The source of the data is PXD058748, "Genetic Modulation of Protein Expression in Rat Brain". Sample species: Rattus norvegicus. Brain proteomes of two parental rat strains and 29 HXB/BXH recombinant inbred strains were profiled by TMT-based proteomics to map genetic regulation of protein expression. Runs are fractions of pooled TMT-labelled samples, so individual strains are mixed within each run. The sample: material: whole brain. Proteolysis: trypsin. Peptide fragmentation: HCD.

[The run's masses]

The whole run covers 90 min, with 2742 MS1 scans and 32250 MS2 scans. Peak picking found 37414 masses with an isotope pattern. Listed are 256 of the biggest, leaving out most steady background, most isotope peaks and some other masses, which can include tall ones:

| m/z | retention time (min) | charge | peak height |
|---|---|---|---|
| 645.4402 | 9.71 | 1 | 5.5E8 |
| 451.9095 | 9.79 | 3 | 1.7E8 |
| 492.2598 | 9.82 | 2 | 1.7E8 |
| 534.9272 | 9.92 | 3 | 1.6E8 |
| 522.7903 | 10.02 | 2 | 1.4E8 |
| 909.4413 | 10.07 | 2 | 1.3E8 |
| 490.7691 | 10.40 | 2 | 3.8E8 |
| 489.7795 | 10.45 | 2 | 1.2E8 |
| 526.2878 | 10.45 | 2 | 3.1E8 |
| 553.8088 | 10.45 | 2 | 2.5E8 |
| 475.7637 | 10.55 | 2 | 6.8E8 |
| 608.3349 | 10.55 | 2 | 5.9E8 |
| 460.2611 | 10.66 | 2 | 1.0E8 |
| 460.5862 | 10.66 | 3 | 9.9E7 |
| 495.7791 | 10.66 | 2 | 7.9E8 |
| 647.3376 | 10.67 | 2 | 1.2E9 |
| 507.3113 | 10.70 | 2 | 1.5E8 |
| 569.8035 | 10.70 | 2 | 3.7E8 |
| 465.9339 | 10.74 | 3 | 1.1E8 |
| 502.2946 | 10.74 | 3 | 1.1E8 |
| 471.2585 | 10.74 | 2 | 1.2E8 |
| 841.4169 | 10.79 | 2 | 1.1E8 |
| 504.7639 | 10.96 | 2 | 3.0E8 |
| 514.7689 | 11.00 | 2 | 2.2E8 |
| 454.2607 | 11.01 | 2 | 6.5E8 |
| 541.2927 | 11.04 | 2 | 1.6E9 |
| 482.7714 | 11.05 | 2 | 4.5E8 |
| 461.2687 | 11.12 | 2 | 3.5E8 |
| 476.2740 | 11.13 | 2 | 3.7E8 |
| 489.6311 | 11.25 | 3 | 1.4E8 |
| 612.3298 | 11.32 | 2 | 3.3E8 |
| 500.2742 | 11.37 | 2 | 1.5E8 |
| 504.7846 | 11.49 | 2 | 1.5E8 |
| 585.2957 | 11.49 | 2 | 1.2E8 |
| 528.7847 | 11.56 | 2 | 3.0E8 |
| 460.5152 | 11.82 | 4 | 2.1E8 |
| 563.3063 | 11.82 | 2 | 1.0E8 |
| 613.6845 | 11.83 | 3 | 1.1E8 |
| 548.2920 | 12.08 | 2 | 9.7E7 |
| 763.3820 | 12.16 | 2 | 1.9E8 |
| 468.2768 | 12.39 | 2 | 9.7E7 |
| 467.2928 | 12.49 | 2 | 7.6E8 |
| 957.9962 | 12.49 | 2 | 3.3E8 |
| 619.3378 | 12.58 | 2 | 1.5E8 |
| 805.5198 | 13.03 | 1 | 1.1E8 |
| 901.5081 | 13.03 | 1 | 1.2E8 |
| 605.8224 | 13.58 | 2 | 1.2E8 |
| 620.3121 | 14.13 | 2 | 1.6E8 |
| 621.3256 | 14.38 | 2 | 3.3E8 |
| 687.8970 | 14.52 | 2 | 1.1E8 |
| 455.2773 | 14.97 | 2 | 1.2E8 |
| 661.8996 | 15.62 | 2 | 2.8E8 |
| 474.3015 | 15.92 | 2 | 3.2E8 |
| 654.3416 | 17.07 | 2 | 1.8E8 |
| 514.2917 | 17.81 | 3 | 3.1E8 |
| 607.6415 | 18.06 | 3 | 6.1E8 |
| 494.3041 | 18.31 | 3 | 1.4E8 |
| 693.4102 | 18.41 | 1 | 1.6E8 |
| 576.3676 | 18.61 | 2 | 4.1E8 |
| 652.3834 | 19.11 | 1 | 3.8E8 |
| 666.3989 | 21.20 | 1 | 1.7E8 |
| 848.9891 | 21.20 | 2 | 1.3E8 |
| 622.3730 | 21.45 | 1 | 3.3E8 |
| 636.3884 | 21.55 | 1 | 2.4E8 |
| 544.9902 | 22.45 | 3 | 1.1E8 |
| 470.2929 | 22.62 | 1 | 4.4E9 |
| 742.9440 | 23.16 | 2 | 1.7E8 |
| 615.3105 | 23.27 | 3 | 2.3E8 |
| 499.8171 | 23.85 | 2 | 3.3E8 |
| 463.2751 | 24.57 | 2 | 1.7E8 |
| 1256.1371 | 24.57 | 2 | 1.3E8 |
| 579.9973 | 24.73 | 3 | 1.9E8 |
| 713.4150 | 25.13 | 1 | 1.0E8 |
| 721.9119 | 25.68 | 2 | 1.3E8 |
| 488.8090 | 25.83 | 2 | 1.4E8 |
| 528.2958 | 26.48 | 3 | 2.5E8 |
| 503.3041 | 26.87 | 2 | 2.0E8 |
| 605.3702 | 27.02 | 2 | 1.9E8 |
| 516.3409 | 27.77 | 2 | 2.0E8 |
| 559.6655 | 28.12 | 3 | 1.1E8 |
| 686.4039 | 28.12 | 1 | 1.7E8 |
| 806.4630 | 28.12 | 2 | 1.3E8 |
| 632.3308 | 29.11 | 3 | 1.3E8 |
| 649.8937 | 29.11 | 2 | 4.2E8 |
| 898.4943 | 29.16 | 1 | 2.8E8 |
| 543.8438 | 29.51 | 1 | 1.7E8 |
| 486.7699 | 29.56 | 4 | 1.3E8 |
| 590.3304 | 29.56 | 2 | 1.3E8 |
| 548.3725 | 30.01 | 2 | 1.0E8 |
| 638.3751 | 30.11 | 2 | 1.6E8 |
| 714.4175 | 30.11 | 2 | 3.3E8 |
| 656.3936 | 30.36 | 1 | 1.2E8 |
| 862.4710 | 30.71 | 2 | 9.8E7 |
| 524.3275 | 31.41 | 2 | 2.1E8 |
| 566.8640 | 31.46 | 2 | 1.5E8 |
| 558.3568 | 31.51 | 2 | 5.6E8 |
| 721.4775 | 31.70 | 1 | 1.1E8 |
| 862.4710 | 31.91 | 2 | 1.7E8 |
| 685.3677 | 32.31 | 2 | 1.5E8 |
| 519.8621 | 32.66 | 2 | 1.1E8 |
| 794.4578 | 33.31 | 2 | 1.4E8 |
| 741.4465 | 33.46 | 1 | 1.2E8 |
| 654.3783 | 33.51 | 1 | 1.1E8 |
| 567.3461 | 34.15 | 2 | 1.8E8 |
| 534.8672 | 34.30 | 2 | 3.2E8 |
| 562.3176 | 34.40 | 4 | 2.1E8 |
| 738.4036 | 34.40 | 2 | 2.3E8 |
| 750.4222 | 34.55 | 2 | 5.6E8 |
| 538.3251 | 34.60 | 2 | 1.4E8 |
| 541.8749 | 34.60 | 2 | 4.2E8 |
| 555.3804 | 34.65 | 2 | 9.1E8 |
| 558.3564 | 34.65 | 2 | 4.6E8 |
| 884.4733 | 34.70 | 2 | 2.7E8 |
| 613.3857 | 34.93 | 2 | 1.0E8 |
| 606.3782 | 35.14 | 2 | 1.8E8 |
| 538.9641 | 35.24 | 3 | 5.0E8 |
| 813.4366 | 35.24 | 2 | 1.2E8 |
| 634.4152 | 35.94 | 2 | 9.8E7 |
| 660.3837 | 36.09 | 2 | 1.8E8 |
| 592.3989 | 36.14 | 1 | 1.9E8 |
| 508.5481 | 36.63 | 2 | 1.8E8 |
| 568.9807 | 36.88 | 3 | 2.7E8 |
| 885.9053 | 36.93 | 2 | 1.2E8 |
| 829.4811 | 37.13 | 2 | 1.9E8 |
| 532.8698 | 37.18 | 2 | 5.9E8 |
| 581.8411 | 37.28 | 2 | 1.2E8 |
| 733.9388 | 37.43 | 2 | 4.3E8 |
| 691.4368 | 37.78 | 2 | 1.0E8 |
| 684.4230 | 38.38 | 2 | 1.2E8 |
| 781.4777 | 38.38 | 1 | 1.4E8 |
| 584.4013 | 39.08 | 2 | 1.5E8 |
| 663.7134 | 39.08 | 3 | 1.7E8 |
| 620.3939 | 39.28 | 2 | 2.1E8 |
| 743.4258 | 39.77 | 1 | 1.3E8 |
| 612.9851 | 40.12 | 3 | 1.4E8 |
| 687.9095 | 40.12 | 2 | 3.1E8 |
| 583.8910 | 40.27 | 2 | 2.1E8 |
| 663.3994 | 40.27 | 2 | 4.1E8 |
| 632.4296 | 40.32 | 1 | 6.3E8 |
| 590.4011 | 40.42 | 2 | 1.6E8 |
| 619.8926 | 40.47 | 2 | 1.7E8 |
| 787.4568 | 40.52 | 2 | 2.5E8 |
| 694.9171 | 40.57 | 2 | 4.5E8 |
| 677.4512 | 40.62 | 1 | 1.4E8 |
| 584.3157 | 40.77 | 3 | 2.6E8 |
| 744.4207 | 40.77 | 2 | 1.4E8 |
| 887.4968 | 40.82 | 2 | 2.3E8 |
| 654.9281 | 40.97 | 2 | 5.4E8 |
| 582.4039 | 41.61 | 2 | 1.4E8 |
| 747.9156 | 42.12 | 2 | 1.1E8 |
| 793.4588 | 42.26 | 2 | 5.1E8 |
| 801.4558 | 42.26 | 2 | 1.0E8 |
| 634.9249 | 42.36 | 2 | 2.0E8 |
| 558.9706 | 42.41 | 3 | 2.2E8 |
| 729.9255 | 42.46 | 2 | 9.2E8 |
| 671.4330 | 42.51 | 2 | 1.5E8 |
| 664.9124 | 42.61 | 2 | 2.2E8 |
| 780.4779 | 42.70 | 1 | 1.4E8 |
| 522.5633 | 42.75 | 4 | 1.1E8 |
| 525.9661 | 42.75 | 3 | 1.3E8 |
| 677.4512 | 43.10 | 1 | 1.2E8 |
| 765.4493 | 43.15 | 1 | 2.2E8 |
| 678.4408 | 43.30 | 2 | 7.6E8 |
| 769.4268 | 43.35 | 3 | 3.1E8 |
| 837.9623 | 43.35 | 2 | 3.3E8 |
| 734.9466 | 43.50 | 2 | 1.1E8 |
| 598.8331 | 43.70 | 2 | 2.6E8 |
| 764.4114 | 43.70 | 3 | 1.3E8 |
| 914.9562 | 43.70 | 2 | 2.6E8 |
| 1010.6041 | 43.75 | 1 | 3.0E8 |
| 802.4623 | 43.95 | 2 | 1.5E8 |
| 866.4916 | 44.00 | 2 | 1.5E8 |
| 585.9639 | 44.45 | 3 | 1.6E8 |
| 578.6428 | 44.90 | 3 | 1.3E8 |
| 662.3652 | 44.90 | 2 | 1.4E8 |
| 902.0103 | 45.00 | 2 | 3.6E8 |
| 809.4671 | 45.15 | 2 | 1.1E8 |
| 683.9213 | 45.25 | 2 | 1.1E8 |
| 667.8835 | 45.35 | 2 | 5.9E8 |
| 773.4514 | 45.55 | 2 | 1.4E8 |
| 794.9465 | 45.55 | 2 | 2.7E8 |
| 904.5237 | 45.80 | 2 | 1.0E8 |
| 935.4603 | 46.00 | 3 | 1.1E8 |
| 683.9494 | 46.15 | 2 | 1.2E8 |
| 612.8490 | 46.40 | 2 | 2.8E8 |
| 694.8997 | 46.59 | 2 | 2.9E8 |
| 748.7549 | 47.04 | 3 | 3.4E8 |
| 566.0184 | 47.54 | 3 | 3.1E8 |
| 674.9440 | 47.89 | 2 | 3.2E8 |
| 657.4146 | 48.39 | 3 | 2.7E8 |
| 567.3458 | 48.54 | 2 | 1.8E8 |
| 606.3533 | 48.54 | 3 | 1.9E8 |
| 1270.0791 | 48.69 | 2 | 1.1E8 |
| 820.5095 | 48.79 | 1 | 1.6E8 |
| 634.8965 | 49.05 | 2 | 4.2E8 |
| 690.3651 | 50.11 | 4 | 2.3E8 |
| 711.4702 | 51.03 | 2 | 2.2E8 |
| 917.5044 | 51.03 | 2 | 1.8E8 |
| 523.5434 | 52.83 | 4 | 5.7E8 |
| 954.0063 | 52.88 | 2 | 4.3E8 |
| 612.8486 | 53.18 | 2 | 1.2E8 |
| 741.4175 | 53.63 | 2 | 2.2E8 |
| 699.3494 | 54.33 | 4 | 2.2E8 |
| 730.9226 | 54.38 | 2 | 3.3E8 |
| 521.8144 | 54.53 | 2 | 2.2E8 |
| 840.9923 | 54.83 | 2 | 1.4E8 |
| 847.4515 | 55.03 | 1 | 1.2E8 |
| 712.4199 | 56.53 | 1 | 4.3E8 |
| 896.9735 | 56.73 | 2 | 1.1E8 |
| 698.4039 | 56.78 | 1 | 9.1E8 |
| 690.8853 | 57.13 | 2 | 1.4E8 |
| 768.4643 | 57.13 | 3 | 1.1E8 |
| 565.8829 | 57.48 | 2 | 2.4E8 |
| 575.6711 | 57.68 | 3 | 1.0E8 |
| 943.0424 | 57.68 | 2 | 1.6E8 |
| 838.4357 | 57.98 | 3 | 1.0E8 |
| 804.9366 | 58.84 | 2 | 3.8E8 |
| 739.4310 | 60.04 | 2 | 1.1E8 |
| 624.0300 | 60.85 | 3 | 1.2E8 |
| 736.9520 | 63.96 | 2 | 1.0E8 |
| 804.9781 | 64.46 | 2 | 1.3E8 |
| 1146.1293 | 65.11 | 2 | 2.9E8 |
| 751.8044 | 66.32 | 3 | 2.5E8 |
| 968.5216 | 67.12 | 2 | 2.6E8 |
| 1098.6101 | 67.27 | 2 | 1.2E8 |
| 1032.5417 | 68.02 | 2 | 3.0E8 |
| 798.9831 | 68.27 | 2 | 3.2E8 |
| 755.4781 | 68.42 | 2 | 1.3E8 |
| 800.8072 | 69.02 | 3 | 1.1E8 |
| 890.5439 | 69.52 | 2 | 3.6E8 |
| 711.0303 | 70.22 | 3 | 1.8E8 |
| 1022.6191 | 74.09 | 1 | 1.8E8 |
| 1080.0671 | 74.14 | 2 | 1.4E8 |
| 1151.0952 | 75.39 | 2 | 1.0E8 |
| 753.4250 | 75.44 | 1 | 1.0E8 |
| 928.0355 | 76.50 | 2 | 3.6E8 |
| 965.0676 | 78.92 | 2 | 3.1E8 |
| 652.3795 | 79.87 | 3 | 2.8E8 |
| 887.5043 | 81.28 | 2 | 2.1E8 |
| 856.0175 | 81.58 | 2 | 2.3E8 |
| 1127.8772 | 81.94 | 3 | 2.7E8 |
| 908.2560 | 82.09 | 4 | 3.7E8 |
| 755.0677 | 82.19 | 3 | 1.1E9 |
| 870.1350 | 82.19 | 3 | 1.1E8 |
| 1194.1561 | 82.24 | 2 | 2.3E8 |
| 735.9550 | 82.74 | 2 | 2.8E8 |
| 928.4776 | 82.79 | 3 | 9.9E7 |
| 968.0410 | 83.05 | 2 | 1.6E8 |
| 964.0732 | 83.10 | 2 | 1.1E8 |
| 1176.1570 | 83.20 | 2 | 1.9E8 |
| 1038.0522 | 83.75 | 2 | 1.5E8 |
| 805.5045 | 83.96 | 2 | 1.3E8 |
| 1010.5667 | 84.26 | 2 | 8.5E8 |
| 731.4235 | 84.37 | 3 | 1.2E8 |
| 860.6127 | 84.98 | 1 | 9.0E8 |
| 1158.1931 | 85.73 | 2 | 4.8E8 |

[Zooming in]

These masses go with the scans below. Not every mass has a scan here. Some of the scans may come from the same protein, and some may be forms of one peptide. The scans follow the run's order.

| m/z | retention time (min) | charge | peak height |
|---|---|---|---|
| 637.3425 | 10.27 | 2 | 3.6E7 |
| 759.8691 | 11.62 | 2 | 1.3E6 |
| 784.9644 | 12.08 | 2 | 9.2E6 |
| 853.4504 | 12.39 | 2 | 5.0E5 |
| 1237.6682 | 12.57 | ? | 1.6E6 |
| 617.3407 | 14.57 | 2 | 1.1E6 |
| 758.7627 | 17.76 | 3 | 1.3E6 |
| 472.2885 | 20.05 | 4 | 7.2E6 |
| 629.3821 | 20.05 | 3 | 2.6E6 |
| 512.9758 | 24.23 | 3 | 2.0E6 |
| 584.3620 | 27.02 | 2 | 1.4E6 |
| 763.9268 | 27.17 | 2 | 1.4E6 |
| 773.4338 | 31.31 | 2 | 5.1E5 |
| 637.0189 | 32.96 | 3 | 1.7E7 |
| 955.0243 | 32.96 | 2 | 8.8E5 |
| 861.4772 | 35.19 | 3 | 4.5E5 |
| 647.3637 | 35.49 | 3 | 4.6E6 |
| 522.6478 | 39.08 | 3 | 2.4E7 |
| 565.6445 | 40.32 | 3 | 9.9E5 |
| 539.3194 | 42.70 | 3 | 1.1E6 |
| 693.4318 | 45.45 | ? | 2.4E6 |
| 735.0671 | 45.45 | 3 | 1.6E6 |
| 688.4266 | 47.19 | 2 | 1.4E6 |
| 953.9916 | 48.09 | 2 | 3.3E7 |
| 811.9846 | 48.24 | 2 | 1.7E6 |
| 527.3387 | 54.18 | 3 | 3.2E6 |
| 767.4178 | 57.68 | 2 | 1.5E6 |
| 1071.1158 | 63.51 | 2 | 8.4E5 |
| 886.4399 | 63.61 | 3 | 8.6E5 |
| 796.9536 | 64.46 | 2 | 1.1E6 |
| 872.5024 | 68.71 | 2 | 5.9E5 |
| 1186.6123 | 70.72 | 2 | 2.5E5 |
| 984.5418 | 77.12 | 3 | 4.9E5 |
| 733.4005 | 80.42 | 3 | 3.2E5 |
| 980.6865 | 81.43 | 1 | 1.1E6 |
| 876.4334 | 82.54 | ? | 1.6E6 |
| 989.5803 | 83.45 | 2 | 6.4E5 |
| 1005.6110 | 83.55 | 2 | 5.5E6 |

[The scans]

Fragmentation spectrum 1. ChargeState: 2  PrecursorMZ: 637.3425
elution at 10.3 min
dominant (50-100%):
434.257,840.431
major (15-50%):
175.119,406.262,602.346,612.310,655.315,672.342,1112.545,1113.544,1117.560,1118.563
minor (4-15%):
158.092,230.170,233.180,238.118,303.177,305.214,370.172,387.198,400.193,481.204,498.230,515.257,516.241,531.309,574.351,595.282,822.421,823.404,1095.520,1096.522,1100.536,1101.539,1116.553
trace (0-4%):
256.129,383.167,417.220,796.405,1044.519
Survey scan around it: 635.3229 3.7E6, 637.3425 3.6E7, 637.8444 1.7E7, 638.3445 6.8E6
Top candidate: [TMTpro]-EPAPGTNQR 99%
Source protein: COP9 signalosome subunit 7A (Cops7a, G3V8Z9)
Peak annotations: y(1)-17 158.092 | y(1) 175.119 | int PGT-18 238.118 | int PGT 256.129 | y(2) 303.177 | intact tag 305.214 | int PGTN 370.172 | y(3)-17 400.193 | a(1) 406.262 | y(3) 417.220 | b(1) 434.257 | int PGTNQ 498.230 | b(2) 531.309 | a(3) 574.351 | b(3) 602.346 | y(6)-17 655.315 | y(6) 672.342 | y(8)-18 822.421 | y(8)-17 823.404 | y(8) 840.431

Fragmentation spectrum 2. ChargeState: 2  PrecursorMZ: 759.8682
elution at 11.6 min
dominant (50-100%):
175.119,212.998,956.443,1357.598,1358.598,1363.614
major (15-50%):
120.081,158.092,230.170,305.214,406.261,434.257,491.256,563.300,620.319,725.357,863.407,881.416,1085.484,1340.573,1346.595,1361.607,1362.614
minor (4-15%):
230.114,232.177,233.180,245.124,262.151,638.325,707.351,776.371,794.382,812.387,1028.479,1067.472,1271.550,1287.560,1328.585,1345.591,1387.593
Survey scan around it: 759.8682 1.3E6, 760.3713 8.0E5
Top candidate: [TMTpro]-EEGSSSFTQSR 99%
Source protein: Semaphorin-4G (Sema4g, A6JHH1)
Peak annotations: immonium F 120.081 | y(1)-17 158.092 | y(1) 175.119 | int TQ 230.114 | y(2)-17 245.124 | y(2) 262.151 | intact tag 305.214 | a(1) 406.261 | b(1) 434.257 | y(4) 491.256 | b(2) 563.300 | b(3) 620.319 | y(5) 638.325 | b(4) 707.351 | y(6) 725.357 | b(5)-18 776.371 | b(5) 794.382 | y(7) 812.387 | b(6)-18 863.407 | b(6) 881.416 | y(9) 956.443 | b(7) 1028.479 | y(10)-18 1067.472 | y(10) 1085.484

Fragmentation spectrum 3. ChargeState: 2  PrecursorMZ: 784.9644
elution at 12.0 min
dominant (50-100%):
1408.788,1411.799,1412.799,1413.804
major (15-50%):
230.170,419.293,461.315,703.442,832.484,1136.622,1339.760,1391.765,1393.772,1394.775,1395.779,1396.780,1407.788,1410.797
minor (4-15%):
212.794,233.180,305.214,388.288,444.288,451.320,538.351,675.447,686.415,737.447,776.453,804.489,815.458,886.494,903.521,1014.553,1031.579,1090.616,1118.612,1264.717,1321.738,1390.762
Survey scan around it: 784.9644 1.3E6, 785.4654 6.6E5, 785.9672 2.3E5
Top candidate: [TMTpro]-RLEEAQSK[TMTpro] 99%
Source protein: 1-phosphatidylinositol 4,5-bisphosphate phosphodiesterase beta-1 (Plcb1, P10687)
Peak annotations: intact tag 305.214 | y(1) 451.320 | b(1) 461.315 | y(2) 538.351 | a(3) 675.447 | b(3)-17 686.415 | b(3) 703.442 | y(4) 737.447 | prec-17^2+ 776.453 | a(4) 804.489 | b(4)-17 815.458 | b(4) 832.484 | b(5)-17 886.494 | b(5) 903.521 | b(6)-17 1014.553 | b(6) 1031.579 | a(7) 1090.616 | b(7) 1118.612

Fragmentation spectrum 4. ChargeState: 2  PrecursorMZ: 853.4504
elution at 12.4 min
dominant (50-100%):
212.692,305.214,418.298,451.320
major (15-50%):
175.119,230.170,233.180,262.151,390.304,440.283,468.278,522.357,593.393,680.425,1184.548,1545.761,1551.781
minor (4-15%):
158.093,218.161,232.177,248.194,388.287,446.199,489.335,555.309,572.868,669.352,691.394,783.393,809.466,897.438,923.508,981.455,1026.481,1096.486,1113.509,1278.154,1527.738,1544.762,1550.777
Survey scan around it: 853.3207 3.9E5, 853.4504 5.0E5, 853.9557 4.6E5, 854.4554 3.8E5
Top candidate: [TMTpro]-YSNNNESAAK[TMTpro] 99%
Source protein: Dynein light chain (Dnal4, A0A9K3Y7T6)
Peak annotations: intact tag 305.214 | a(1) 440.283 | y(1) 451.320 | b(1) 468.278 | y(2) 522.357 | b(2) 555.309 | y(3) 593.393 | b(3) 669.352 | y(4) 680.425 | b(4) 783.393 | y(5) 809.466 | b(5) 897.438 | y(6) 923.508 | b(6) 1026.481 | b(7)-17 1096.486 | b(7) 1113.509 | b(8) 1184.548

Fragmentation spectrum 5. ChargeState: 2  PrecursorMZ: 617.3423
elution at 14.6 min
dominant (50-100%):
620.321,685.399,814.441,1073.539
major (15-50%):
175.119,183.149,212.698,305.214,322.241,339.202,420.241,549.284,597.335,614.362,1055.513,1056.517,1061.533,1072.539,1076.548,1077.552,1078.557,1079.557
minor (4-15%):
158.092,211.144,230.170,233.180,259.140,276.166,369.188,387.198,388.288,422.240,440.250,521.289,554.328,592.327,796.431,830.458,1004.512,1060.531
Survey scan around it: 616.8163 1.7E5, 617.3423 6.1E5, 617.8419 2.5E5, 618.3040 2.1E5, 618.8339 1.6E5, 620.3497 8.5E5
Top candidate: [TMTpro]-DEAPLQTR 99%
Source protein: HEXIM P-TEFb complex subunit 2 (Hexim2, A6HJQ2)
Peak annotations: y(1)-17 158.092 | y(1) 175.119 | int PL-28 183.149 | int PL 211.144 | y(2)-17 259.140 | y(2) 276.166 | intact tag 305.214 | int PLQ 339.202 | y(3)-17 387.198 | b(1) 420.241 | int PLQT 440.250 | a(2) 521.289 | b(2) 549.284 | a(3) 592.327 | y(5)-17 597.335 | y(5) 614.362 | b(3) 620.321 | y(6) 685.399 | y(7)-18 796.431 | y(7) 814.441 | b(5) 830.458

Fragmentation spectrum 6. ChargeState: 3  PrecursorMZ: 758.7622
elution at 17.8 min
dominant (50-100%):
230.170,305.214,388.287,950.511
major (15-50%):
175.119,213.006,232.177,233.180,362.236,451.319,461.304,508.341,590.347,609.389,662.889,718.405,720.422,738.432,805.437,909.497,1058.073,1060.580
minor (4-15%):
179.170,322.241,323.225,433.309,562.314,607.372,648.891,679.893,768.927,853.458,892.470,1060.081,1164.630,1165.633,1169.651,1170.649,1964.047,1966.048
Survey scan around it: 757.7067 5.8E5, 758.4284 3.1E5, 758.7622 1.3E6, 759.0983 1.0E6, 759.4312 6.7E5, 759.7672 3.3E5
Top candidate: [TMTpro]-GVEQSSK[TMTpro]PDETGK[TMTpro] 99%
Source protein: Zinc finger protein 638 (Zfp638, A0ABK0LYF2)
Peak annotations: intact tag 305.214 | b(1) 362.236 | a(2) 433.309 | y(1) 451.319 | b(2) 461.304 | y(2) 508.341 | y(10)^3+ 562.314 | b(3) 590.347 | int SSK[TMTpro] 607.372 | y(3) 609.389 | b(7)^2+ 662.889 | b(4) 718.405 | y(4)-18 720.422 | y(4) 738.432 | b(9)^2+ 768.927 | b(5) 805.437 | y(5) 853.458 | b(6) 892.470 | y(6) 950.511

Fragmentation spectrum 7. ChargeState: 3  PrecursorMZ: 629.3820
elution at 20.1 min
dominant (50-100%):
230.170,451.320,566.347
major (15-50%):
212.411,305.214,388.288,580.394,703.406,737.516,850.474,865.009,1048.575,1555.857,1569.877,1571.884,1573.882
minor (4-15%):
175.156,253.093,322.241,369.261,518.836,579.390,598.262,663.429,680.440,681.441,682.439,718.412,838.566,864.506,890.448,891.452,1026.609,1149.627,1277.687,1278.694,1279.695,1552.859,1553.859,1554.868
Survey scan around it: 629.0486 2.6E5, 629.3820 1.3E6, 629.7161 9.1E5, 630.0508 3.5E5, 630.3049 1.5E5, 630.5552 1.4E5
Top candidate: [TMTpro]-K[TMTpro]TPTFHDK[TMTpro] 99%
Source protein: Cytochrome c oxidase subunit 7B, mitochondrial (Cox7b, P80431)
Peak annotations: intact tag 305.214 | b(1)^2+ 369.261 | y(1) 451.320 | b(4)^2+ 518.836 | y(2) 566.347 | int PTFHD 598.262 | y(3) 703.406 | b(7)^2+ 718.412 | b(1) 737.516 | b(2) 838.566 | y(4) 850.474 | y(6) 1048.575 | y(7) 1149.627

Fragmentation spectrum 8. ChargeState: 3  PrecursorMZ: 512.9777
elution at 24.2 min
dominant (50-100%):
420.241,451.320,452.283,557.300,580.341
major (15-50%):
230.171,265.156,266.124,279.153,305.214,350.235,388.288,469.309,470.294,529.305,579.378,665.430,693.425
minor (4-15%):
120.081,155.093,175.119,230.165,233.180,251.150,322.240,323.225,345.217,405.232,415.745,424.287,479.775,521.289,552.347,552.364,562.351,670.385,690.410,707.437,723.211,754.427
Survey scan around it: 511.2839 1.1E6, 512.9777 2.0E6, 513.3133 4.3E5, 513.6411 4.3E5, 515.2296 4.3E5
Top candidate: [TMTpro]-FQIHQQK[TMTpro] 99%
Source protein: Guanine nucleotide-exchange factor SEC12 (Preb, Q9WTV0)
Peak annotations: immonium F 120.081 | int IH 251.150 | int HQ 266.124 | intact tag 305.214 | b(4)^2+ 415.745 | a(1) 424.287 | y(1) 451.320 | b(1) 452.283 | b(5)^2+ 479.775 | a(2) 552.347 | y(2)-17 562.351 | y(2) 579.378 | b(2) 580.341 | a(3) 665.430 | y(3)-17 690.410 | b(3) 693.425 | y(3) 707.437

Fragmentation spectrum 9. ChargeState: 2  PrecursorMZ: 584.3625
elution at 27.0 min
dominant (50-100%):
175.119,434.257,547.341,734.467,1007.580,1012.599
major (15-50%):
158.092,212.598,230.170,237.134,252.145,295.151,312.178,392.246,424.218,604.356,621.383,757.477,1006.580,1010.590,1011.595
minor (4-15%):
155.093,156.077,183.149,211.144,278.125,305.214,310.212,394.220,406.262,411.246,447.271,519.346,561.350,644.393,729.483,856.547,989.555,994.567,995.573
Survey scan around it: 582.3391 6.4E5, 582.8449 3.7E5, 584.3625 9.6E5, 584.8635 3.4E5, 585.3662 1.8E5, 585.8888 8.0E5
Top candidate: [TMTpro]-ELPIVHR 85%; or [TMTpro]-EIPIVHR 10%
I/L variants: identical fragment masses.
Source protein: Ig gamma-2A chain C region (Igg-2a, P20760) (or a close relative)
Peak annotations, assuming the first: y(1)-17 158.092 | y(1) 175.119 | int LP-28 183.149 | int LP 211.144 | int VH 237.134 | y(2)-17 295.151 | intact tag 305.214 | int PIV 310.212 | y(2) 312.178 | y(3)-17 394.220 | a(1) 406.262 | y(3) 411.246 | b(1) 434.257 | int PIVH 447.271 | a(2) 519.346 | b(2) 547.341 | y(5)-17 604.356 | y(5) 621.383 | b(3) 644.393 | a(4) 729.483 | y(6) 734.467 | b(4) 757.477 | b(5) 856.547

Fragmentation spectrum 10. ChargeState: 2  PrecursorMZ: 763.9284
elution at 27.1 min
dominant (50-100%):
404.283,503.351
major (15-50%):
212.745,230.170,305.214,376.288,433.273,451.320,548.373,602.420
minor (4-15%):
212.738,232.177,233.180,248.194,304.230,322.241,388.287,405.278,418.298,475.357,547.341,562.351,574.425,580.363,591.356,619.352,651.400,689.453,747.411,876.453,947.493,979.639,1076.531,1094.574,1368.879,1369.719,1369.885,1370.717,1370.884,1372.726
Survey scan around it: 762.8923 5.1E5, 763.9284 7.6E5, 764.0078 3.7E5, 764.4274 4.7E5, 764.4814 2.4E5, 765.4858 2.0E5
Top candidate: [TMTpro]-QWQEAEK[TMTpro] 99%
Source protein: Calmodulin regulated spectrin-associated protein family, member 3 (Camsap3, A0A8I6AHT4)
Peak annotations: intact tag 305.214 | a(1) 405.278 | b(1) 433.273 | y(1) 451.320 | y(2)-18 562.351 | y(2) 580.363 | a(2) 591.356 | b(2) 619.352 | y(3) 651.400 | b(3) 747.411 | b(4) 876.453 | b(5) 947.493 | b(6) 1076.531 | y(6) 1094.574

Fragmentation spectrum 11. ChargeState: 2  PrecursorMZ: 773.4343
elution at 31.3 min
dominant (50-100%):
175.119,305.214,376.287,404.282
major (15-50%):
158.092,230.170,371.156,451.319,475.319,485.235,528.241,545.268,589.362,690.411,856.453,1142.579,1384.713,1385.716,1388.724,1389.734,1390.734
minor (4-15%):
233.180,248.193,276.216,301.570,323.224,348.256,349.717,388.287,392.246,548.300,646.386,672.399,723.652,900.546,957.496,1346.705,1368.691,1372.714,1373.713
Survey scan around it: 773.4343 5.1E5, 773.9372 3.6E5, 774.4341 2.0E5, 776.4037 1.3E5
Top candidate: [TMTpro]-VANTPLTPASDR 99%
Source protein: Zinc fingers and homeoboxes protein 2 (Zhx2, Q80VX4)
Peak annotations: y(1)-17 158.092 | y(1) 175.119 | intact tag 305.214 | int PASD 371.156 | a(1) 376.287 | b(1) 404.282 | b(2) 475.319 | y(5)-17 528.241 | y(5) 545.268 | b(3) 589.362 | b(4)-18 672.399 | b(4) 690.411 | y(8) 856.453 | b(6) 900.546 | y(9) 957.496 | y(11) 1142.579

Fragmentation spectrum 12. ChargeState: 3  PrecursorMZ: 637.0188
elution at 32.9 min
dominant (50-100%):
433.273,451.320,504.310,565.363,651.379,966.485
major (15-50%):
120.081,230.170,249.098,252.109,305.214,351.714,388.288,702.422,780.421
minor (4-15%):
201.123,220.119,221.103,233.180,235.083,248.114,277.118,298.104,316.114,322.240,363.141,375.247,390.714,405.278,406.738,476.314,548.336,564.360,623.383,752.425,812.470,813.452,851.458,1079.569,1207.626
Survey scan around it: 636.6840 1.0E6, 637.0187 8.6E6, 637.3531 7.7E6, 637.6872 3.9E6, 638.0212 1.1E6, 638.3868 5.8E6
Top candidate: [TMTpro]-QAFEADIQHNK[TMTpro] 99%
Source protein: MAGUK p55 subfamily member 3 (Mpp3, O88954)
Peak annotations: immonium F 120.081 | int HN 252.109 | int FE 277.118 | int EAD-18 298.104 | intact tag 305.214 | int EAD 316.114 | y(3)^2+ 351.714 | a(1) 405.278 | b(1) 433.273 | y(1) 451.320 | a(2) 476.314 | b(2) 504.310 | y(2)-17 548.336 | y(2) 565.363 | a(3) 623.383 | b(3) 651.379 | y(3) 702.422 | a(4) 752.425 | b(4) 780.421 | y(4)-18 812.470 | y(4)-17 813.452 | b(5) 851.458 | b(6) 966.485 | b(7) 1079.569 | b(8) 1207.626

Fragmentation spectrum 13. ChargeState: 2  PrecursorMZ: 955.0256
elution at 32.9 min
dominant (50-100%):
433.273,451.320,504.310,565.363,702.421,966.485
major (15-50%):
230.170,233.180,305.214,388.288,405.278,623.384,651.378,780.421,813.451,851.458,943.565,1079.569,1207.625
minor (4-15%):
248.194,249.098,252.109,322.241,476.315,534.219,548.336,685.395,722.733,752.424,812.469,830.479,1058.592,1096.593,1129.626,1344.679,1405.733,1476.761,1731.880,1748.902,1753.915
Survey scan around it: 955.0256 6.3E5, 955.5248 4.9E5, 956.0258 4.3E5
Same neutral mass as scan 12, in a different charge state and at about the same time. The peaks in common include scan 12's b(4), b(5), b(6), b(7), b(8), y(1), y(2) and y(3).
Top candidate: [TMTpro]-QAFEADIQHNK[TMTpro] 99%
Source protein: MAGUK p55 subfamily member 3 (Mpp3, O88954)
Peak annotations: int HN 252.109 | intact tag 305.214 | a(1) 405.278 | b(1) 433.273 | y(1) 451.320 | a(2) 476.315 | b(2) 504.310 | y(2)-17 548.336 | y(2) 565.363 | a(3) 623.384 | b(3) 651.378 | y(3)-17 685.395 | y(3) 702.421 | a(4) 752.424 | b(4) 780.421 | y(4)-18 812.469 | y(4)-17 813.451 | y(4) 830.479 | b(5) 851.458 | y(5) 943.565 | b(6) 966.485 | y(6) 1058.592 | b(7) 1079.569 | y(7) 1129.626 | b(8) 1207.625 | b(9) 1344.679 | y(9) 1405.733

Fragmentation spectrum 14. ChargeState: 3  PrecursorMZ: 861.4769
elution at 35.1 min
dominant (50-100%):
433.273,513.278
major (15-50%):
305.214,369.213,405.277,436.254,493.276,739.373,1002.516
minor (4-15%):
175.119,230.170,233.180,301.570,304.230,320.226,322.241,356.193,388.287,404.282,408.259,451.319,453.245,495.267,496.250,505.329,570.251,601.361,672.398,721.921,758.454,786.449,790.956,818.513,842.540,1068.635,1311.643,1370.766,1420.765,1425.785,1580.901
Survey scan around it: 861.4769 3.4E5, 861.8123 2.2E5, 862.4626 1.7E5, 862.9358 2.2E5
Top candidate: [TMTpro]-QPAASQDPLAQK[TMTpro]PEPPGSR 90%
Source protein: Phosphodiesterase (Pde2a, A0ABK0LZC4)
Peak annotations: y(1) 175.119 | intact tag 305.214 | a(1) 405.277 | b(1) 433.273 | y(5)-18 495.267 | y(5)-17 496.250 | y(5) 513.278 | int PAASQD 570.251 | b(3) 601.361 | b(4) 672.398 | y(7) 739.373 | y(12)^2+ 790.956 | int PLAQK[TMTpro] 842.540 | b(7) 1002.516 | y(10) 1370.766 | y(12) 1580.901

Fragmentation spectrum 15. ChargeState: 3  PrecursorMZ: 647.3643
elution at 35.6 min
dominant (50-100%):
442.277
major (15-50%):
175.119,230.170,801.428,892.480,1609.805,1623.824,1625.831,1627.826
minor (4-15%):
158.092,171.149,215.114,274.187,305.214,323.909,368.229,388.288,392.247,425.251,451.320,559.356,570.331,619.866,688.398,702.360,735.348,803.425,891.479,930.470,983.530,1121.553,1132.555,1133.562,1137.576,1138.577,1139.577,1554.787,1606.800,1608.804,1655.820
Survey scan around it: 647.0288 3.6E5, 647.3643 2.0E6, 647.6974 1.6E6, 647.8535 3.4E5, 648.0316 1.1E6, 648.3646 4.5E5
Top candidate: [TMTpro]-SGK[TMTpro]EEVMEGPLR 99%
Source protein: Intercellular adhesion molecule 5 (Icam5, D4A435)
Peak annotations: y(1)-17 158.092 | y(1) 175.119 | intact tag 305.214 | y(3)-17 368.229 | b(1) 392.247 | y(4)-17 425.251 | y(4) 442.277 | b(5)^2+ 570.331 | b(6)^2+ 619.866 | y(6) 702.360 | y(7) 801.428 | y(8) 930.470

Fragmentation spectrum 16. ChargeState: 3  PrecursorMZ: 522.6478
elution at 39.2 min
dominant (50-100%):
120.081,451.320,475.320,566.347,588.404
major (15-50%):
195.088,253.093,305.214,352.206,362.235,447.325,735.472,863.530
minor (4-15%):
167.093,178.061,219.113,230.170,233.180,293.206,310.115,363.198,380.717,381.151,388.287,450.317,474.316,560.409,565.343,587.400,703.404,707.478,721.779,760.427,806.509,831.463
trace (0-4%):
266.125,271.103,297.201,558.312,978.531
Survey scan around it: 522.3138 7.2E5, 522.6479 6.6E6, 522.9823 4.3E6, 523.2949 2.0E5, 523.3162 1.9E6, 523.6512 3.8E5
Top candidate: [Acetyl]-MPK[TMTpro]GANGLK[TMTpro] 25%; or something unlisted 75%
Source protein: Mothers against decapentaplegic homolog (Smad3, A0A8I5ZS20), if the peptide is right
Peak annotations: intact tag 305.214 | b(3)^2+ 352.206 | b(4)^2+ 380.717 | y(1) 451.320 | b(8)^2+ 558.312 | b(3) 703.404 | y(4) 735.472 | b(4) 760.427 | y(5) 806.509 | b(5) 831.463 | y(6) 863.530

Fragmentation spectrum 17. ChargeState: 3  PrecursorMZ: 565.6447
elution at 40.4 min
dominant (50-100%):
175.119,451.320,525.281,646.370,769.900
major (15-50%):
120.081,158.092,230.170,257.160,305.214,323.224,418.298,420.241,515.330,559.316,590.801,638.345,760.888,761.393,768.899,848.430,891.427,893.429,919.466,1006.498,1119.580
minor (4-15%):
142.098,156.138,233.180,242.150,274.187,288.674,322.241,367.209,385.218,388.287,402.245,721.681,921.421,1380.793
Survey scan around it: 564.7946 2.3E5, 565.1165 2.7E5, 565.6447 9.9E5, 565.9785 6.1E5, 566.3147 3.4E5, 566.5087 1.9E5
Top candidate: [TMTpro]-DRLSASDMLQVR 99%
Source protein: WD repeat-containing protein 48 (Wdr48, A6I3Y0)
Peak annotations: y(1)-17 158.092 | y(1) 175.119 | int LQ 242.150 | y(2)-17 257.160 | y(2) 274.187 | b(2)^2+ 288.674 | intact tag 305.214 | y(3)-17 385.218 | y(3) 402.245 | b(1) 420.241 | y(4) 515.330 | b(7)^2+ 525.281 | b(2)-17 559.316 | b(8)^2+ 590.801 | y(11)^2+ 638.345 | y(5) 646.370 | y(6) 761.393 | y(7) 848.430 | y(8) 919.466 | y(9) 1006.498 | y(10) 1119.580

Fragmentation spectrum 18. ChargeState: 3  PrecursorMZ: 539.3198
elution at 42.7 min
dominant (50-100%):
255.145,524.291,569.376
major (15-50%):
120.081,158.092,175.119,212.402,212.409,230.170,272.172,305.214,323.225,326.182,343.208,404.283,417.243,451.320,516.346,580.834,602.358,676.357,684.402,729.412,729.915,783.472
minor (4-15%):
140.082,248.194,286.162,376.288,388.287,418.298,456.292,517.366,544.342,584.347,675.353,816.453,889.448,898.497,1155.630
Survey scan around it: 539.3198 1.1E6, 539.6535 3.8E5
Top candidate: [TMTpro]-RASVDVDLLAPR 99%
Source protein: Phospholipid phosphatase-related protein type 3 (Plppr3, Q7TMB0)
Peak annotations: y(1)-17 158.092 | y(1) 175.119 | y(2)-17 255.145 | y(2) 272.172 | intact tag 305.214 | y(3)-17 326.182 | y(3) 343.208 | b(5)^2+ 417.243 | y(4) 456.292 | b(7)^2+ 524.291 | y(5) 569.376 | b(8)^2+ 580.834 | b(3)-17 602.358 | y(6) 684.402 | y(7) 783.472 | b(5)-17 816.453 | y(8) 898.497 | y(11) 1155.630

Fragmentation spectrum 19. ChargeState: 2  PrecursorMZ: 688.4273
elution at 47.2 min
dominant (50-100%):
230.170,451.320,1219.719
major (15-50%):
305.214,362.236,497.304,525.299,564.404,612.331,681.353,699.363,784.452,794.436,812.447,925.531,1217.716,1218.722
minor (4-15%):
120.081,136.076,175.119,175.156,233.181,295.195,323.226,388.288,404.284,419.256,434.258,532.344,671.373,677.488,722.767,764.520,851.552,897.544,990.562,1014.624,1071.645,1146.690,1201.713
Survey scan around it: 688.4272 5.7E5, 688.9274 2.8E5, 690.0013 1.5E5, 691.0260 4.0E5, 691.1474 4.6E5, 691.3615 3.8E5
Top candidate: [TMTpro]-GYSSLLK[TMTpro] 95%
Source protein: Probable ATP-dependent RNA helicase DDX5 (Ddx5, A0A8I6G4Y3)
Peak annotations: immonium Y 136.076 | intact tag 305.214 | b(1) 362.236 | y(1) 451.320 | a(2) 497.304 | b(2) 525.299 | y(2) 564.404 | b(3) 612.331 | a(4) 671.373 | y(3) 677.488 | b(4)-18 681.353 | b(4) 699.363 | y(4) 764.520 | a(5) 784.452 | b(5)-18 794.436 | b(5) 812.447 | y(5) 851.552 | b(6) 925.531 | y(6) 1014.624

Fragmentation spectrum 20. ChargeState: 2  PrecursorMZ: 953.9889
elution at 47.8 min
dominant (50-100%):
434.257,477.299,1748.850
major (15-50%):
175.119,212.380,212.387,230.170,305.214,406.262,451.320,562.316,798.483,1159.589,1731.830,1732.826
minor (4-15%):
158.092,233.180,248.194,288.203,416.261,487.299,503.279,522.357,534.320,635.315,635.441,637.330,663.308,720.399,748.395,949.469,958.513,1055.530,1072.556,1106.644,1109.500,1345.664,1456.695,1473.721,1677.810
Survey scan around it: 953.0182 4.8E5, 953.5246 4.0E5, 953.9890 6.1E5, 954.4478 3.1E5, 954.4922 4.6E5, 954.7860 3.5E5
Top candidate: [TMTpro]-EQWSNC[Carbamidomethyl]PTIAQIR 99%
Source protein: Cathepsin B (Ctsb, P00787)
Peak annotations: y(1)-17 158.092 | y(1) 175.119 | y(2) 288.203 | intact tag 305.214 | a(1) 406.262 | y(3) 416.261 | b(1) 434.257 | y(4) 487.299 | a(2) 534.320 | b(2) 562.316 | a(3) 720.399 | b(3) 748.395 | y(7) 798.483 | b(5) 949.469 | y(8) 958.513 | y(9)-17 1055.530 | y(9) 1072.556 | b(6) 1109.500 | y(10) 1159.589 | y(11) 1345.664 | y(12)-17 1456.695 | y(12) 1473.721

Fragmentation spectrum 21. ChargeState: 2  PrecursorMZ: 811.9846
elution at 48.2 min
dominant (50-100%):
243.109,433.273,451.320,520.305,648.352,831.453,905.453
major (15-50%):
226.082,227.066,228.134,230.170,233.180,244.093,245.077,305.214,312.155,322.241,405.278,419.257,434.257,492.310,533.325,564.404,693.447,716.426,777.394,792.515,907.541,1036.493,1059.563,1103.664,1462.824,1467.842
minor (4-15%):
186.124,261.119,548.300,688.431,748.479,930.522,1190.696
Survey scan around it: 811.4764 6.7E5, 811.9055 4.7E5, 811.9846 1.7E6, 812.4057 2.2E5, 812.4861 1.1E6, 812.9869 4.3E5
Top candidate: [TMTpro]-QSPVDVELK[TMTpro] 99%
Source protein: Carbonic anhydrase-related protein 11 (Ca11, F7FEL0)
Peak annotations: intact tag 305.214 | int PVD 312.155 | a(1) 405.278 | b(1) 433.273 | y(1) 451.320 | a(2) 492.310 | b(2) 520.305 | y(2) 564.404 | a(4) 688.431 | y(3) 693.447 | b(4) 716.426 | y(4) 792.515 | b(5) 831.453 | y(5) 907.541 | b(6) 930.522 | b(7) 1059.563 | y(7) 1103.664 | y(8) 1190.696

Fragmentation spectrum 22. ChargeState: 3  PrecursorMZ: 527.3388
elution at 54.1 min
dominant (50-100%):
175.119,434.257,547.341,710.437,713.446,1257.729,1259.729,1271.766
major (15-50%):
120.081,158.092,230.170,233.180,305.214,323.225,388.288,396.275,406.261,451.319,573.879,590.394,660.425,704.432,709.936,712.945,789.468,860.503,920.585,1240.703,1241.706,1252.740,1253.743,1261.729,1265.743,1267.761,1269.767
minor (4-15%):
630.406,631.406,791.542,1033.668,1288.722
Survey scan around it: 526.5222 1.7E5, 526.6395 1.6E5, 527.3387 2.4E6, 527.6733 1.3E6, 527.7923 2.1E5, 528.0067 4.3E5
Top candidate: [TMTpro]-ELLEVIQK[TMTpro] 65%; or [TMTpro]-EILQDLIK[TMTpro] 20%; or something unlisted 15%
Different peptides fit this precursor.
Source protein: Sperm associated antigen 5 (Spag5, B2GUU2), if the peptide is right
Peak annotations, assuming the first: intact tag 305.214 | y(4)^2+ 396.275 | a(1) 406.261 | b(1) 434.257 | y(1) 451.319 | b(2) 547.341 | y(7)^2+ 573.879 | b(3) 660.425 | b(4) 789.468 | y(4) 791.542 | y(5) 920.585 | y(6) 1033.668

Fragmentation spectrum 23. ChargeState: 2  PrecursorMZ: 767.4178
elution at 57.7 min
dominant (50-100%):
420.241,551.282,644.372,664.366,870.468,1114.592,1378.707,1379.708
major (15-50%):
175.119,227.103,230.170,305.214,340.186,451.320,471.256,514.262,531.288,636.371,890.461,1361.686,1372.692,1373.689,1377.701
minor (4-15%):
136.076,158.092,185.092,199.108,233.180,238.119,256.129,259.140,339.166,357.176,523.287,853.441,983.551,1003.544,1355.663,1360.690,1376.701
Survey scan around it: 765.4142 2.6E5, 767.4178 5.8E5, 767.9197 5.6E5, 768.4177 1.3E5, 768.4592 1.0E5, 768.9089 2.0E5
Top candidate: [TMTpro]-DMLPELPSATR 99%
Source protein: Glutamyl-tRNA(Gln) amidotransferase subunit B, mitochondrial (Gatb, A6J5Y1)
Peak annotations: y(1)-17 158.092 | y(1) 175.119 | int PS 185.092 | int PE-28 199.108 | int PE 227.103 | int PSA-18 238.119 | int PSA 256.129 | y(2)-17 259.140 | intact tag 305.214 | int LPE 340.186 | int PSAT 357.176 | b(1) 420.241 | y(5)-17 514.262 | a(2) 523.287 | y(5) 531.288 | b(2) 551.282 | a(3) 636.371 | y(6) 644.372 | b(3) 664.366 | y(8)-17 853.441 | y(8) 870.468 | b(5) 890.461 | y(9) 983.551 | b(6) 1003.544 | y(10) 1114.592

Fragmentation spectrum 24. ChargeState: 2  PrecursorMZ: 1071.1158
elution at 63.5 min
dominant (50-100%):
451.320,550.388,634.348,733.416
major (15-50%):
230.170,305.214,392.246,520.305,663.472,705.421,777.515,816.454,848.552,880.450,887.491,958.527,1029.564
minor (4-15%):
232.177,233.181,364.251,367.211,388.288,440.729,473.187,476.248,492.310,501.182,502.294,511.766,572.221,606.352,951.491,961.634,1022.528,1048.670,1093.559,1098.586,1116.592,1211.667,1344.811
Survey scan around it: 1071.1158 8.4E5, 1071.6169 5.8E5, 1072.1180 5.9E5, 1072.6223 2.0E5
Top candidate: [TMTpro]-SQNVM[Oxidation]AAASIANIVK[TMTpro] 99%
Source protein: T-complex protein 1 subunit alpha (Tcp1, P28480)
Peak annotations: intact tag 305.214 | a(1) 364.251 | b(1) 392.246 | y(1) 451.320 | a(2) 492.310 | b(2)-18 502.294 | b(2) 520.305 | y(2) 550.388 | a(3) 606.352 | b(3) 634.348 | y(3) 663.472 | a(4) 705.421 | b(4) 733.416 | y(4) 777.515 | b(5)-64 816.454 | y(5) 848.552 | b(5) 880.450 | b(6)-64 887.491 | b(6) 951.491 | b(7)-64 958.527 | y(6) 961.634 | b(7) 1022.528 | b(8)-64 1029.564 | y(7) 1048.670 | b(8) 1093.559 | b(9)-64 1116.592 | y(11)-64 1344.811

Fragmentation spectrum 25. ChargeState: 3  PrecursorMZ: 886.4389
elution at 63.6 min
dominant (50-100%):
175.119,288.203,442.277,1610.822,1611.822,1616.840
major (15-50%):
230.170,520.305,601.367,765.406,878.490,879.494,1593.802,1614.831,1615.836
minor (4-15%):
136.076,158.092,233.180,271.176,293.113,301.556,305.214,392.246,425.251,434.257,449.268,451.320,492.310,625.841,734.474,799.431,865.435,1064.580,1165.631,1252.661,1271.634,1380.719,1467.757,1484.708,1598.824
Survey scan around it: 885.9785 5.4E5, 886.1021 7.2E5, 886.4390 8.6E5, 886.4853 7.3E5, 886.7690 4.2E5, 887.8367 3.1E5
Top candidate: [TMTpro]-EFAFLDM[Oxidation]PDGGQGISSQDGPLR 90%
Source protein: Gasdermin E (Gsdme, F1MAG0)
Peak annotations: y(1)-17 158.092 | y(1) 175.119 | y(2)-17 271.176 | y(2) 288.203 | intact tag 305.214 | y(4)-17 425.251 | b(1) 434.257 | y(4) 442.277 | b(4) 799.431 | b(8) 1271.634

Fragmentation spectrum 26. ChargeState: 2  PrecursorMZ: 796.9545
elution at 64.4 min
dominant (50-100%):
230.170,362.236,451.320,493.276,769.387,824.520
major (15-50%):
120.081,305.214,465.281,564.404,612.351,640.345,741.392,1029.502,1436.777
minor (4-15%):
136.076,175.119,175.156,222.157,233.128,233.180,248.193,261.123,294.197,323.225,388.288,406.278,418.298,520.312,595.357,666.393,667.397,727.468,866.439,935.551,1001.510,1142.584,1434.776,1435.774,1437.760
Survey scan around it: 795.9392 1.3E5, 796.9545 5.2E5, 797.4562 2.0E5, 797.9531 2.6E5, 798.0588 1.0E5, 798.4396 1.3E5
Top candidate: [TMTpro]-GMFEPYLK[TMTpro] 99%
Source protein: AP-3 complex subunit beta (Ap3b2, A0ABK0LE23)
Peak annotations: immonium F 120.081 | immonium Y 136.076 | int PY-28 233.128 | int PY 261.123 | intact tag 305.214 | b(1) 362.236 | y(1) 451.320 | a(2) 465.281 | b(2) 493.276 | y(2) 564.404 | a(3) 612.351 | b(3) 640.345 | y(3) 727.468 | a(4) 741.392 | b(4) 769.387 | y(4) 824.520 | b(5) 866.439 | y(5)-18 935.551 | a(6) 1001.510 | b(6) 1029.502 | b(7) 1142.584

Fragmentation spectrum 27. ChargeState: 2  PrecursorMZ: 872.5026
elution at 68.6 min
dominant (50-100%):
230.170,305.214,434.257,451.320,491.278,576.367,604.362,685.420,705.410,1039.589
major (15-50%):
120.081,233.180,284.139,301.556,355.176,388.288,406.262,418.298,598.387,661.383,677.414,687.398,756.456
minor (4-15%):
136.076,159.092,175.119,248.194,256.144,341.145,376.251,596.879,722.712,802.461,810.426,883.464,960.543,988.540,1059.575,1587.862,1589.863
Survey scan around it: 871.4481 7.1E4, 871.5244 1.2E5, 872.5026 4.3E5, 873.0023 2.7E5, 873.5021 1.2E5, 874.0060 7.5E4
Top candidate: [TMTpro]-EGITPWASFK[TMTpro] 99%
Source protein: A-kinase anchor protein 12 (Akap12, Q5QD51)
Peak annotations: immonium F 120.081 | immonium W 159.092 | int PW-28 256.144 | int PW 284.139 | intact tag 305.214 | int PWA 355.176 | a(1) 406.262 | b(1) 434.257 | y(1) 451.320 | b(2) 491.278 | a(3) 576.367 | y(2) 598.387 | b(3) 604.362 | a(4) 677.414 | y(3) 685.420 | b(4)-18 687.398 | b(4) 705.410 | y(4) 756.456 | b(5) 802.461 | a(6) 960.543 | b(6) 988.540 | y(6) 1039.589 | b(7) 1059.575

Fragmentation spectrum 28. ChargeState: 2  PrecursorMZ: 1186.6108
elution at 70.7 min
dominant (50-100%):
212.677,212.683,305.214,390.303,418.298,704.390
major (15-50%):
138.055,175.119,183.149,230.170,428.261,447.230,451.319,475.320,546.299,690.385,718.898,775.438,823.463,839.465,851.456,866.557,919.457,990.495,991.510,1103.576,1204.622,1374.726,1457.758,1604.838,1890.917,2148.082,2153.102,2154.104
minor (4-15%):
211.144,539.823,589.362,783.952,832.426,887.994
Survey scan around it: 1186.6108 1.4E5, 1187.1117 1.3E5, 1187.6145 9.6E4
Top candidate: [TMTpro]-LGNDFM[Oxidation]GLTLASSQAVSNAR 99%
Source protein: Glyoxalase domain-containing protein 4 (Glod4, Q5I0D1)
Peak annotations: y(1) 175.119 | intact tag 305.214 | a(1) 390.303 | b(1) 418.298 | y(4) 447.230 | b(2) 475.320 | y(5) 546.299 | b(3) 589.362 | b(4) 704.390 | a(5) 823.463 | y(8) 832.426 | b(5) 851.456 | y(9) 919.457 | y(10) 990.495 | b(7)-64 991.510 | y(11) 1103.576 | y(12) 1204.622 | y(14) 1374.726 | y(16)-64 1604.838 | y(19)-64 1890.917

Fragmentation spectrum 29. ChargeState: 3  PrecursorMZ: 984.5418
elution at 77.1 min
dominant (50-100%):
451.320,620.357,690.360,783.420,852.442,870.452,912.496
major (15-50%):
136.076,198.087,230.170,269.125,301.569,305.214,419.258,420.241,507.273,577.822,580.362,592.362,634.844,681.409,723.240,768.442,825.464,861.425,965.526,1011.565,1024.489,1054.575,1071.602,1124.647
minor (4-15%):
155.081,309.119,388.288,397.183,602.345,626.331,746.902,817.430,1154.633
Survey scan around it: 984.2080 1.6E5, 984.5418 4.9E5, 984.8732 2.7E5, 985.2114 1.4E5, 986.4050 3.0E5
Top candidate: [TMTpro]-DSIYSLAM[Oxidation]NQLGTIIVSGSTEK[TMTpro] 90%
Source protein: WD repeat-containing protein 48 (Wdr48, A6I3Y0)
Peak annotations: immonium Y 136.076 | intact tag 305.214 | b(1) 420.241 | y(1) 451.320 | b(2) 507.273 | y(2) 580.362 | a(3) 592.362 | b(3)-18 602.345 | b(3) 620.357 | y(3) 681.409 | y(4) 768.442 | b(4) 783.420 | y(5) 825.464 | b(5)-18 852.442 | b(5) 870.452 | y(6) 912.496 | b(6)-18 965.526 | y(7) 1011.565 | b(7) 1054.575 | y(8) 1124.647

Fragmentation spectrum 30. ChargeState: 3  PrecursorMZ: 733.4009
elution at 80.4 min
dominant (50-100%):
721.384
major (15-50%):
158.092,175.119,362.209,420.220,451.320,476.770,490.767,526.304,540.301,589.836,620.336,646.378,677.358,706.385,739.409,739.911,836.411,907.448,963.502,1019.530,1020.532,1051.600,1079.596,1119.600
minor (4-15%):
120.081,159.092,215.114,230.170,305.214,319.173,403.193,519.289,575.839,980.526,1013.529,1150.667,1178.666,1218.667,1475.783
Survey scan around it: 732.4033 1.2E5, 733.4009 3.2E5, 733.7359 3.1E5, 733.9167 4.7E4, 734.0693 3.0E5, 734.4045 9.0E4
Top candidate: [TMTpro]-FRDWAVVLADTTVTSGR 99%
Source protein: SPRY domain-containing protein 4 (Spryd4, Q4FZT8)
Peak annotations: immonium F 120.081 | y(1)-17 158.092 | immonium W 159.092 | y(1) 175.119 | y(2)-17 215.114 | intact tag 305.214 | y(3) 319.173 | b(3)^2+ 362.209 | y(4)-17 403.193 | y(4) 420.220 | b(5)^2+ 490.767 | y(5) 519.289 | b(6)^2+ 540.301 | b(7)^2+ 589.836 | y(6) 620.336 | b(8)^2+ 646.378 | b(3)-17 706.385 | y(7) 721.384 | b(10)^2+ 739.409 | b(10)^2+ isotope 739.911 | y(8) 836.411 | y(9) 907.448 | b(5)-17 963.502 | b(5) 980.526 | y(10) 1020.532 | a(6) 1051.600 | b(6) 1079.596 | y(11) 1119.600 | a(7) 1150.667 | b(7) 1178.666 | y(12) 1218.667 | y(14) 1475.783

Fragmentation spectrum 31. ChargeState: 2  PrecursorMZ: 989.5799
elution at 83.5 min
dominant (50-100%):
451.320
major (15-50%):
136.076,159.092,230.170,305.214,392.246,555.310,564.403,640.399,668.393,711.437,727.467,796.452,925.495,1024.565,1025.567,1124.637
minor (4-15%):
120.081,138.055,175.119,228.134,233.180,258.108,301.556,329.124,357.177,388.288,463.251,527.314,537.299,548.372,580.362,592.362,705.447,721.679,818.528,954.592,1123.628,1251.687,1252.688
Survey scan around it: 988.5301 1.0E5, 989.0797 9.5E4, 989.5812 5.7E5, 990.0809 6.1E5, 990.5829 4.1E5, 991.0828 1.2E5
Top candidate: [TMTpro]-SYIQEVVQYIK[TMTpro] 99%
Source protein: 1-phosphatidylinositol 4,5-bisphosphate phosphodiesterase beta-1 (Plcb1, P10687)
Peak annotations: immonium Y 136.076 | int VQ 228.134 | int QE 258.108 | intact tag 305.214 | int QEV 357.177 | b(1) 392.246 | y(1) 451.320 | a(2) 527.314 | b(2)-18 537.299 | b(2) 555.310 | y(2) 564.403 | a(3) 640.399 | b(3) 668.393 | y(3) 727.467 | b(4) 796.452 | b(5) 925.495 | y(5) 954.592 | b(6) 1024.565 | b(7) 1123.628 | b(8) 1251.687 | b(8) isotope 1252.688

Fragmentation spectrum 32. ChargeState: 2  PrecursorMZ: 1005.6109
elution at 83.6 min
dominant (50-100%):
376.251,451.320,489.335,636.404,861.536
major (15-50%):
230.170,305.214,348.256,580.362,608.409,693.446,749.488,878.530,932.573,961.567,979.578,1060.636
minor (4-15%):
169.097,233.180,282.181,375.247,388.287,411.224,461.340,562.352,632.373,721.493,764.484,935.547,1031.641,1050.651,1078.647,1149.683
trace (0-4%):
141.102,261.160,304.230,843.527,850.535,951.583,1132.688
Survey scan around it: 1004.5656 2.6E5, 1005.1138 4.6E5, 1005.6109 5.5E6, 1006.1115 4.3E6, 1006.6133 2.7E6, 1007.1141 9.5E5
Top candidate: [TMTpro]-ALFLETVAPAIEK[TMTpro] 99%
Source protein: Large ribosomal subunit protein mL41 (Mrpl41, Q5BJX1)
Peak annotations: int AP-28 141.102 | int AP 169.097 | int LF 261.160 | int PAI 282.181 | intact tag 305.214 | a(1) 348.256 | b(1) 376.251 | int PAIE 411.224 | y(1) 451.320 | a(2) 461.340 | b(2) 489.335 | y(2)-18 562.352 | y(2) 580.362 | a(3) 608.409 | b(3) 636.404 | y(3) 693.446 | a(4) 721.493 | b(4) 749.488 | y(4) 764.484 | y(5)-18 843.527 | a(5) 850.535 | y(5) 861.536 | b(5) 878.530 | y(6) 932.573 | a(6) 951.583 | b(6)-18 961.567 | b(6) 979.578 | y(7) 1031.641 | a(7) 1050.651 | b(7)-18 1060.636 | b(7) 1078.647 | y(8) 1132.688 | b(8) 1149.683

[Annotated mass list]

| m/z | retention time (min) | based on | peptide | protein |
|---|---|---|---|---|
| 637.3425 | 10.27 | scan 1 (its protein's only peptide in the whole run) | [TMTpro]-EPAPGTNQR | Cops7a (rests on one peptide) |
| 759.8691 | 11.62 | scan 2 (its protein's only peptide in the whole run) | [TMTpro]-EEGSSSFTQSR | Sema4g (rests on one peptide) |
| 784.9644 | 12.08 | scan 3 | [TMTpro]-RLEEAQSK[TMTpro] | Plcb1 |
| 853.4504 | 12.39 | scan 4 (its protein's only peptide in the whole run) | [TMTpro]-YSNNNESAAK[TMTpro] | Dnal4 (rests on one peptide) |
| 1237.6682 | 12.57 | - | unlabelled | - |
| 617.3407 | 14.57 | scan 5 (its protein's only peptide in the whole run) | [TMTpro]-DEAPLQTR | Hexim2 (rests on one peptide) |
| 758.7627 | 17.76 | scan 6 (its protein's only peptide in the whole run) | [TMTpro]-GVEQSSK[TMTpro]PDETGK[TMTpro] | Zfp638 (rests on one peptide) |
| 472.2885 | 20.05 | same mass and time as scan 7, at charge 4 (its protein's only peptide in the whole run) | [TMTpro]-K[TMTpro]TPTFHDK[TMTpro] | Cox7b (rests on one peptide) |
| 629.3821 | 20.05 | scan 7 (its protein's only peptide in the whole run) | [TMTpro]-K[TMTpro]TPTFHDK[TMTpro] | Cox7b (rests on one peptide) |
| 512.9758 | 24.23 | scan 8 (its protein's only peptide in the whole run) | [TMTpro]-FQIHQQK[TMTpro] | Preb (rests on one peptide) |
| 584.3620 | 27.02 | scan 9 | [TMTpro]-ELPIVHR | Igg-2a (or a close relative) |
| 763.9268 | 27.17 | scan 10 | [TMTpro]-QWQEAEK[TMTpro] | Camsap3 |
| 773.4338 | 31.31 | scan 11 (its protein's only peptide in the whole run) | [TMTpro]-VANTPLTPASDR | Zhx2 (rests on one peptide) |
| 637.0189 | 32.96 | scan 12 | [TMTpro]-QAFEADIQHNK[TMTpro] | Mpp3 |
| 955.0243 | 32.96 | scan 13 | [TMTpro]-QAFEADIQHNK[TMTpro] | Mpp3 |
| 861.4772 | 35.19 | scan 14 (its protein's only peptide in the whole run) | [TMTpro]-QPAASQDPLAQK[TMTpro]PEPPGSR | Pde2a (rests on one peptide) |
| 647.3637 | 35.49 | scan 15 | [TMTpro]-SGK[TMTpro]EEVMEGPLR | Icam5 |
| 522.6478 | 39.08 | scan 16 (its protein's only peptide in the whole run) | [Acetyl]-MPK[TMTpro]GANGLK[TMTpro] (only a guess) | Smad3, if the peptide is right (rests on one peptide) |
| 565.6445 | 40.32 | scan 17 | [TMTpro]-DRLSASDMLQVR | Wdr48 |
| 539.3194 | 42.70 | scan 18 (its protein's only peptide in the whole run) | [TMTpro]-RASVDVDLLAPR | Plppr3 (rests on one peptide) |
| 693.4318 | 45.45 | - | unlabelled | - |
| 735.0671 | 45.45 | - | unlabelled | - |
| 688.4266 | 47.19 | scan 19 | [TMTpro]-GYSSLLK[TMTpro] | Ddx5 |
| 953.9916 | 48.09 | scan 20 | [TMTpro]-EQWSNC[Carbamidomethyl]PTIAQIR | Ctsb |
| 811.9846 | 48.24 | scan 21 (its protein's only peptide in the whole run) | [TMTpro]-QSPVDVELK[TMTpro] | Ca11 (rests on one peptide) |
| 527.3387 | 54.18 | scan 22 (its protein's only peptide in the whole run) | [TMTpro]-ELLEVIQK[TMTpro] (uncertain) | Spag5, if the peptide is right (rests on one peptide) |
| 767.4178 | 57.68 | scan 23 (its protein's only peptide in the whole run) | [TMTpro]-DMLPELPSATR | Gatb (rests on one peptide) |
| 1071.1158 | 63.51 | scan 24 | [TMTpro]-SQNVM[Oxidation]AAASIANIVK[TMTpro] | Tcp1 |
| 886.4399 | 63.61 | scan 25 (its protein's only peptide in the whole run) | [TMTpro]-EFAFLDM[Oxidation]PDGGQGISSQDGPLR | Gsdme (rests on one peptide) |
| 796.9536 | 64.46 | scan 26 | [TMTpro]-GMFEPYLK[TMTpro] | Ap3b2 |
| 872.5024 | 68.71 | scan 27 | [TMTpro]-EGITPWASFK[TMTpro] | Akap12 |
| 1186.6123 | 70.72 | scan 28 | [TMTpro]-LGNDFM[Oxidation]GLTLASSQAVSNAR | Glod4 |
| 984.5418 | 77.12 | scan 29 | [TMTpro]-DSIYSLAM[Oxidation]NQLGTIIVSGSTEK[TMTpro] | Wdr48 |
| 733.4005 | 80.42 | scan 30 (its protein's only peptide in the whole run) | [TMTpro]-FRDWAVVLADTTVTSGR | Spryd4 (rests on one peptide) |
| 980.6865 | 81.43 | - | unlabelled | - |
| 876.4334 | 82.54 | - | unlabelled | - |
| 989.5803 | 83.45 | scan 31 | [TMTpro]-SYIQEVVQYIK[TMTpro] | Plcb1 |
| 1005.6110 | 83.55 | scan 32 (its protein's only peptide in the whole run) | [TMTpro]-ALFLETVAPAIEK[TMTpro] | Mrpl41 (rests on one peptide) |

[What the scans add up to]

- Scans 3 and 31: 2 peptides of 1-phosphatidylinositol 4,5-bisphosphate phosphodiesterase beta-1 (Plcb1, P10687). These scans cover residues 1101-1119 of its 1216 residues.
- Scans 17 and 29: 2 peptides of WD repeat-containing protein 48 (Wdr48, A6I3Y0). These scans cover residues 169-190 and 583-594 of its 712 residues.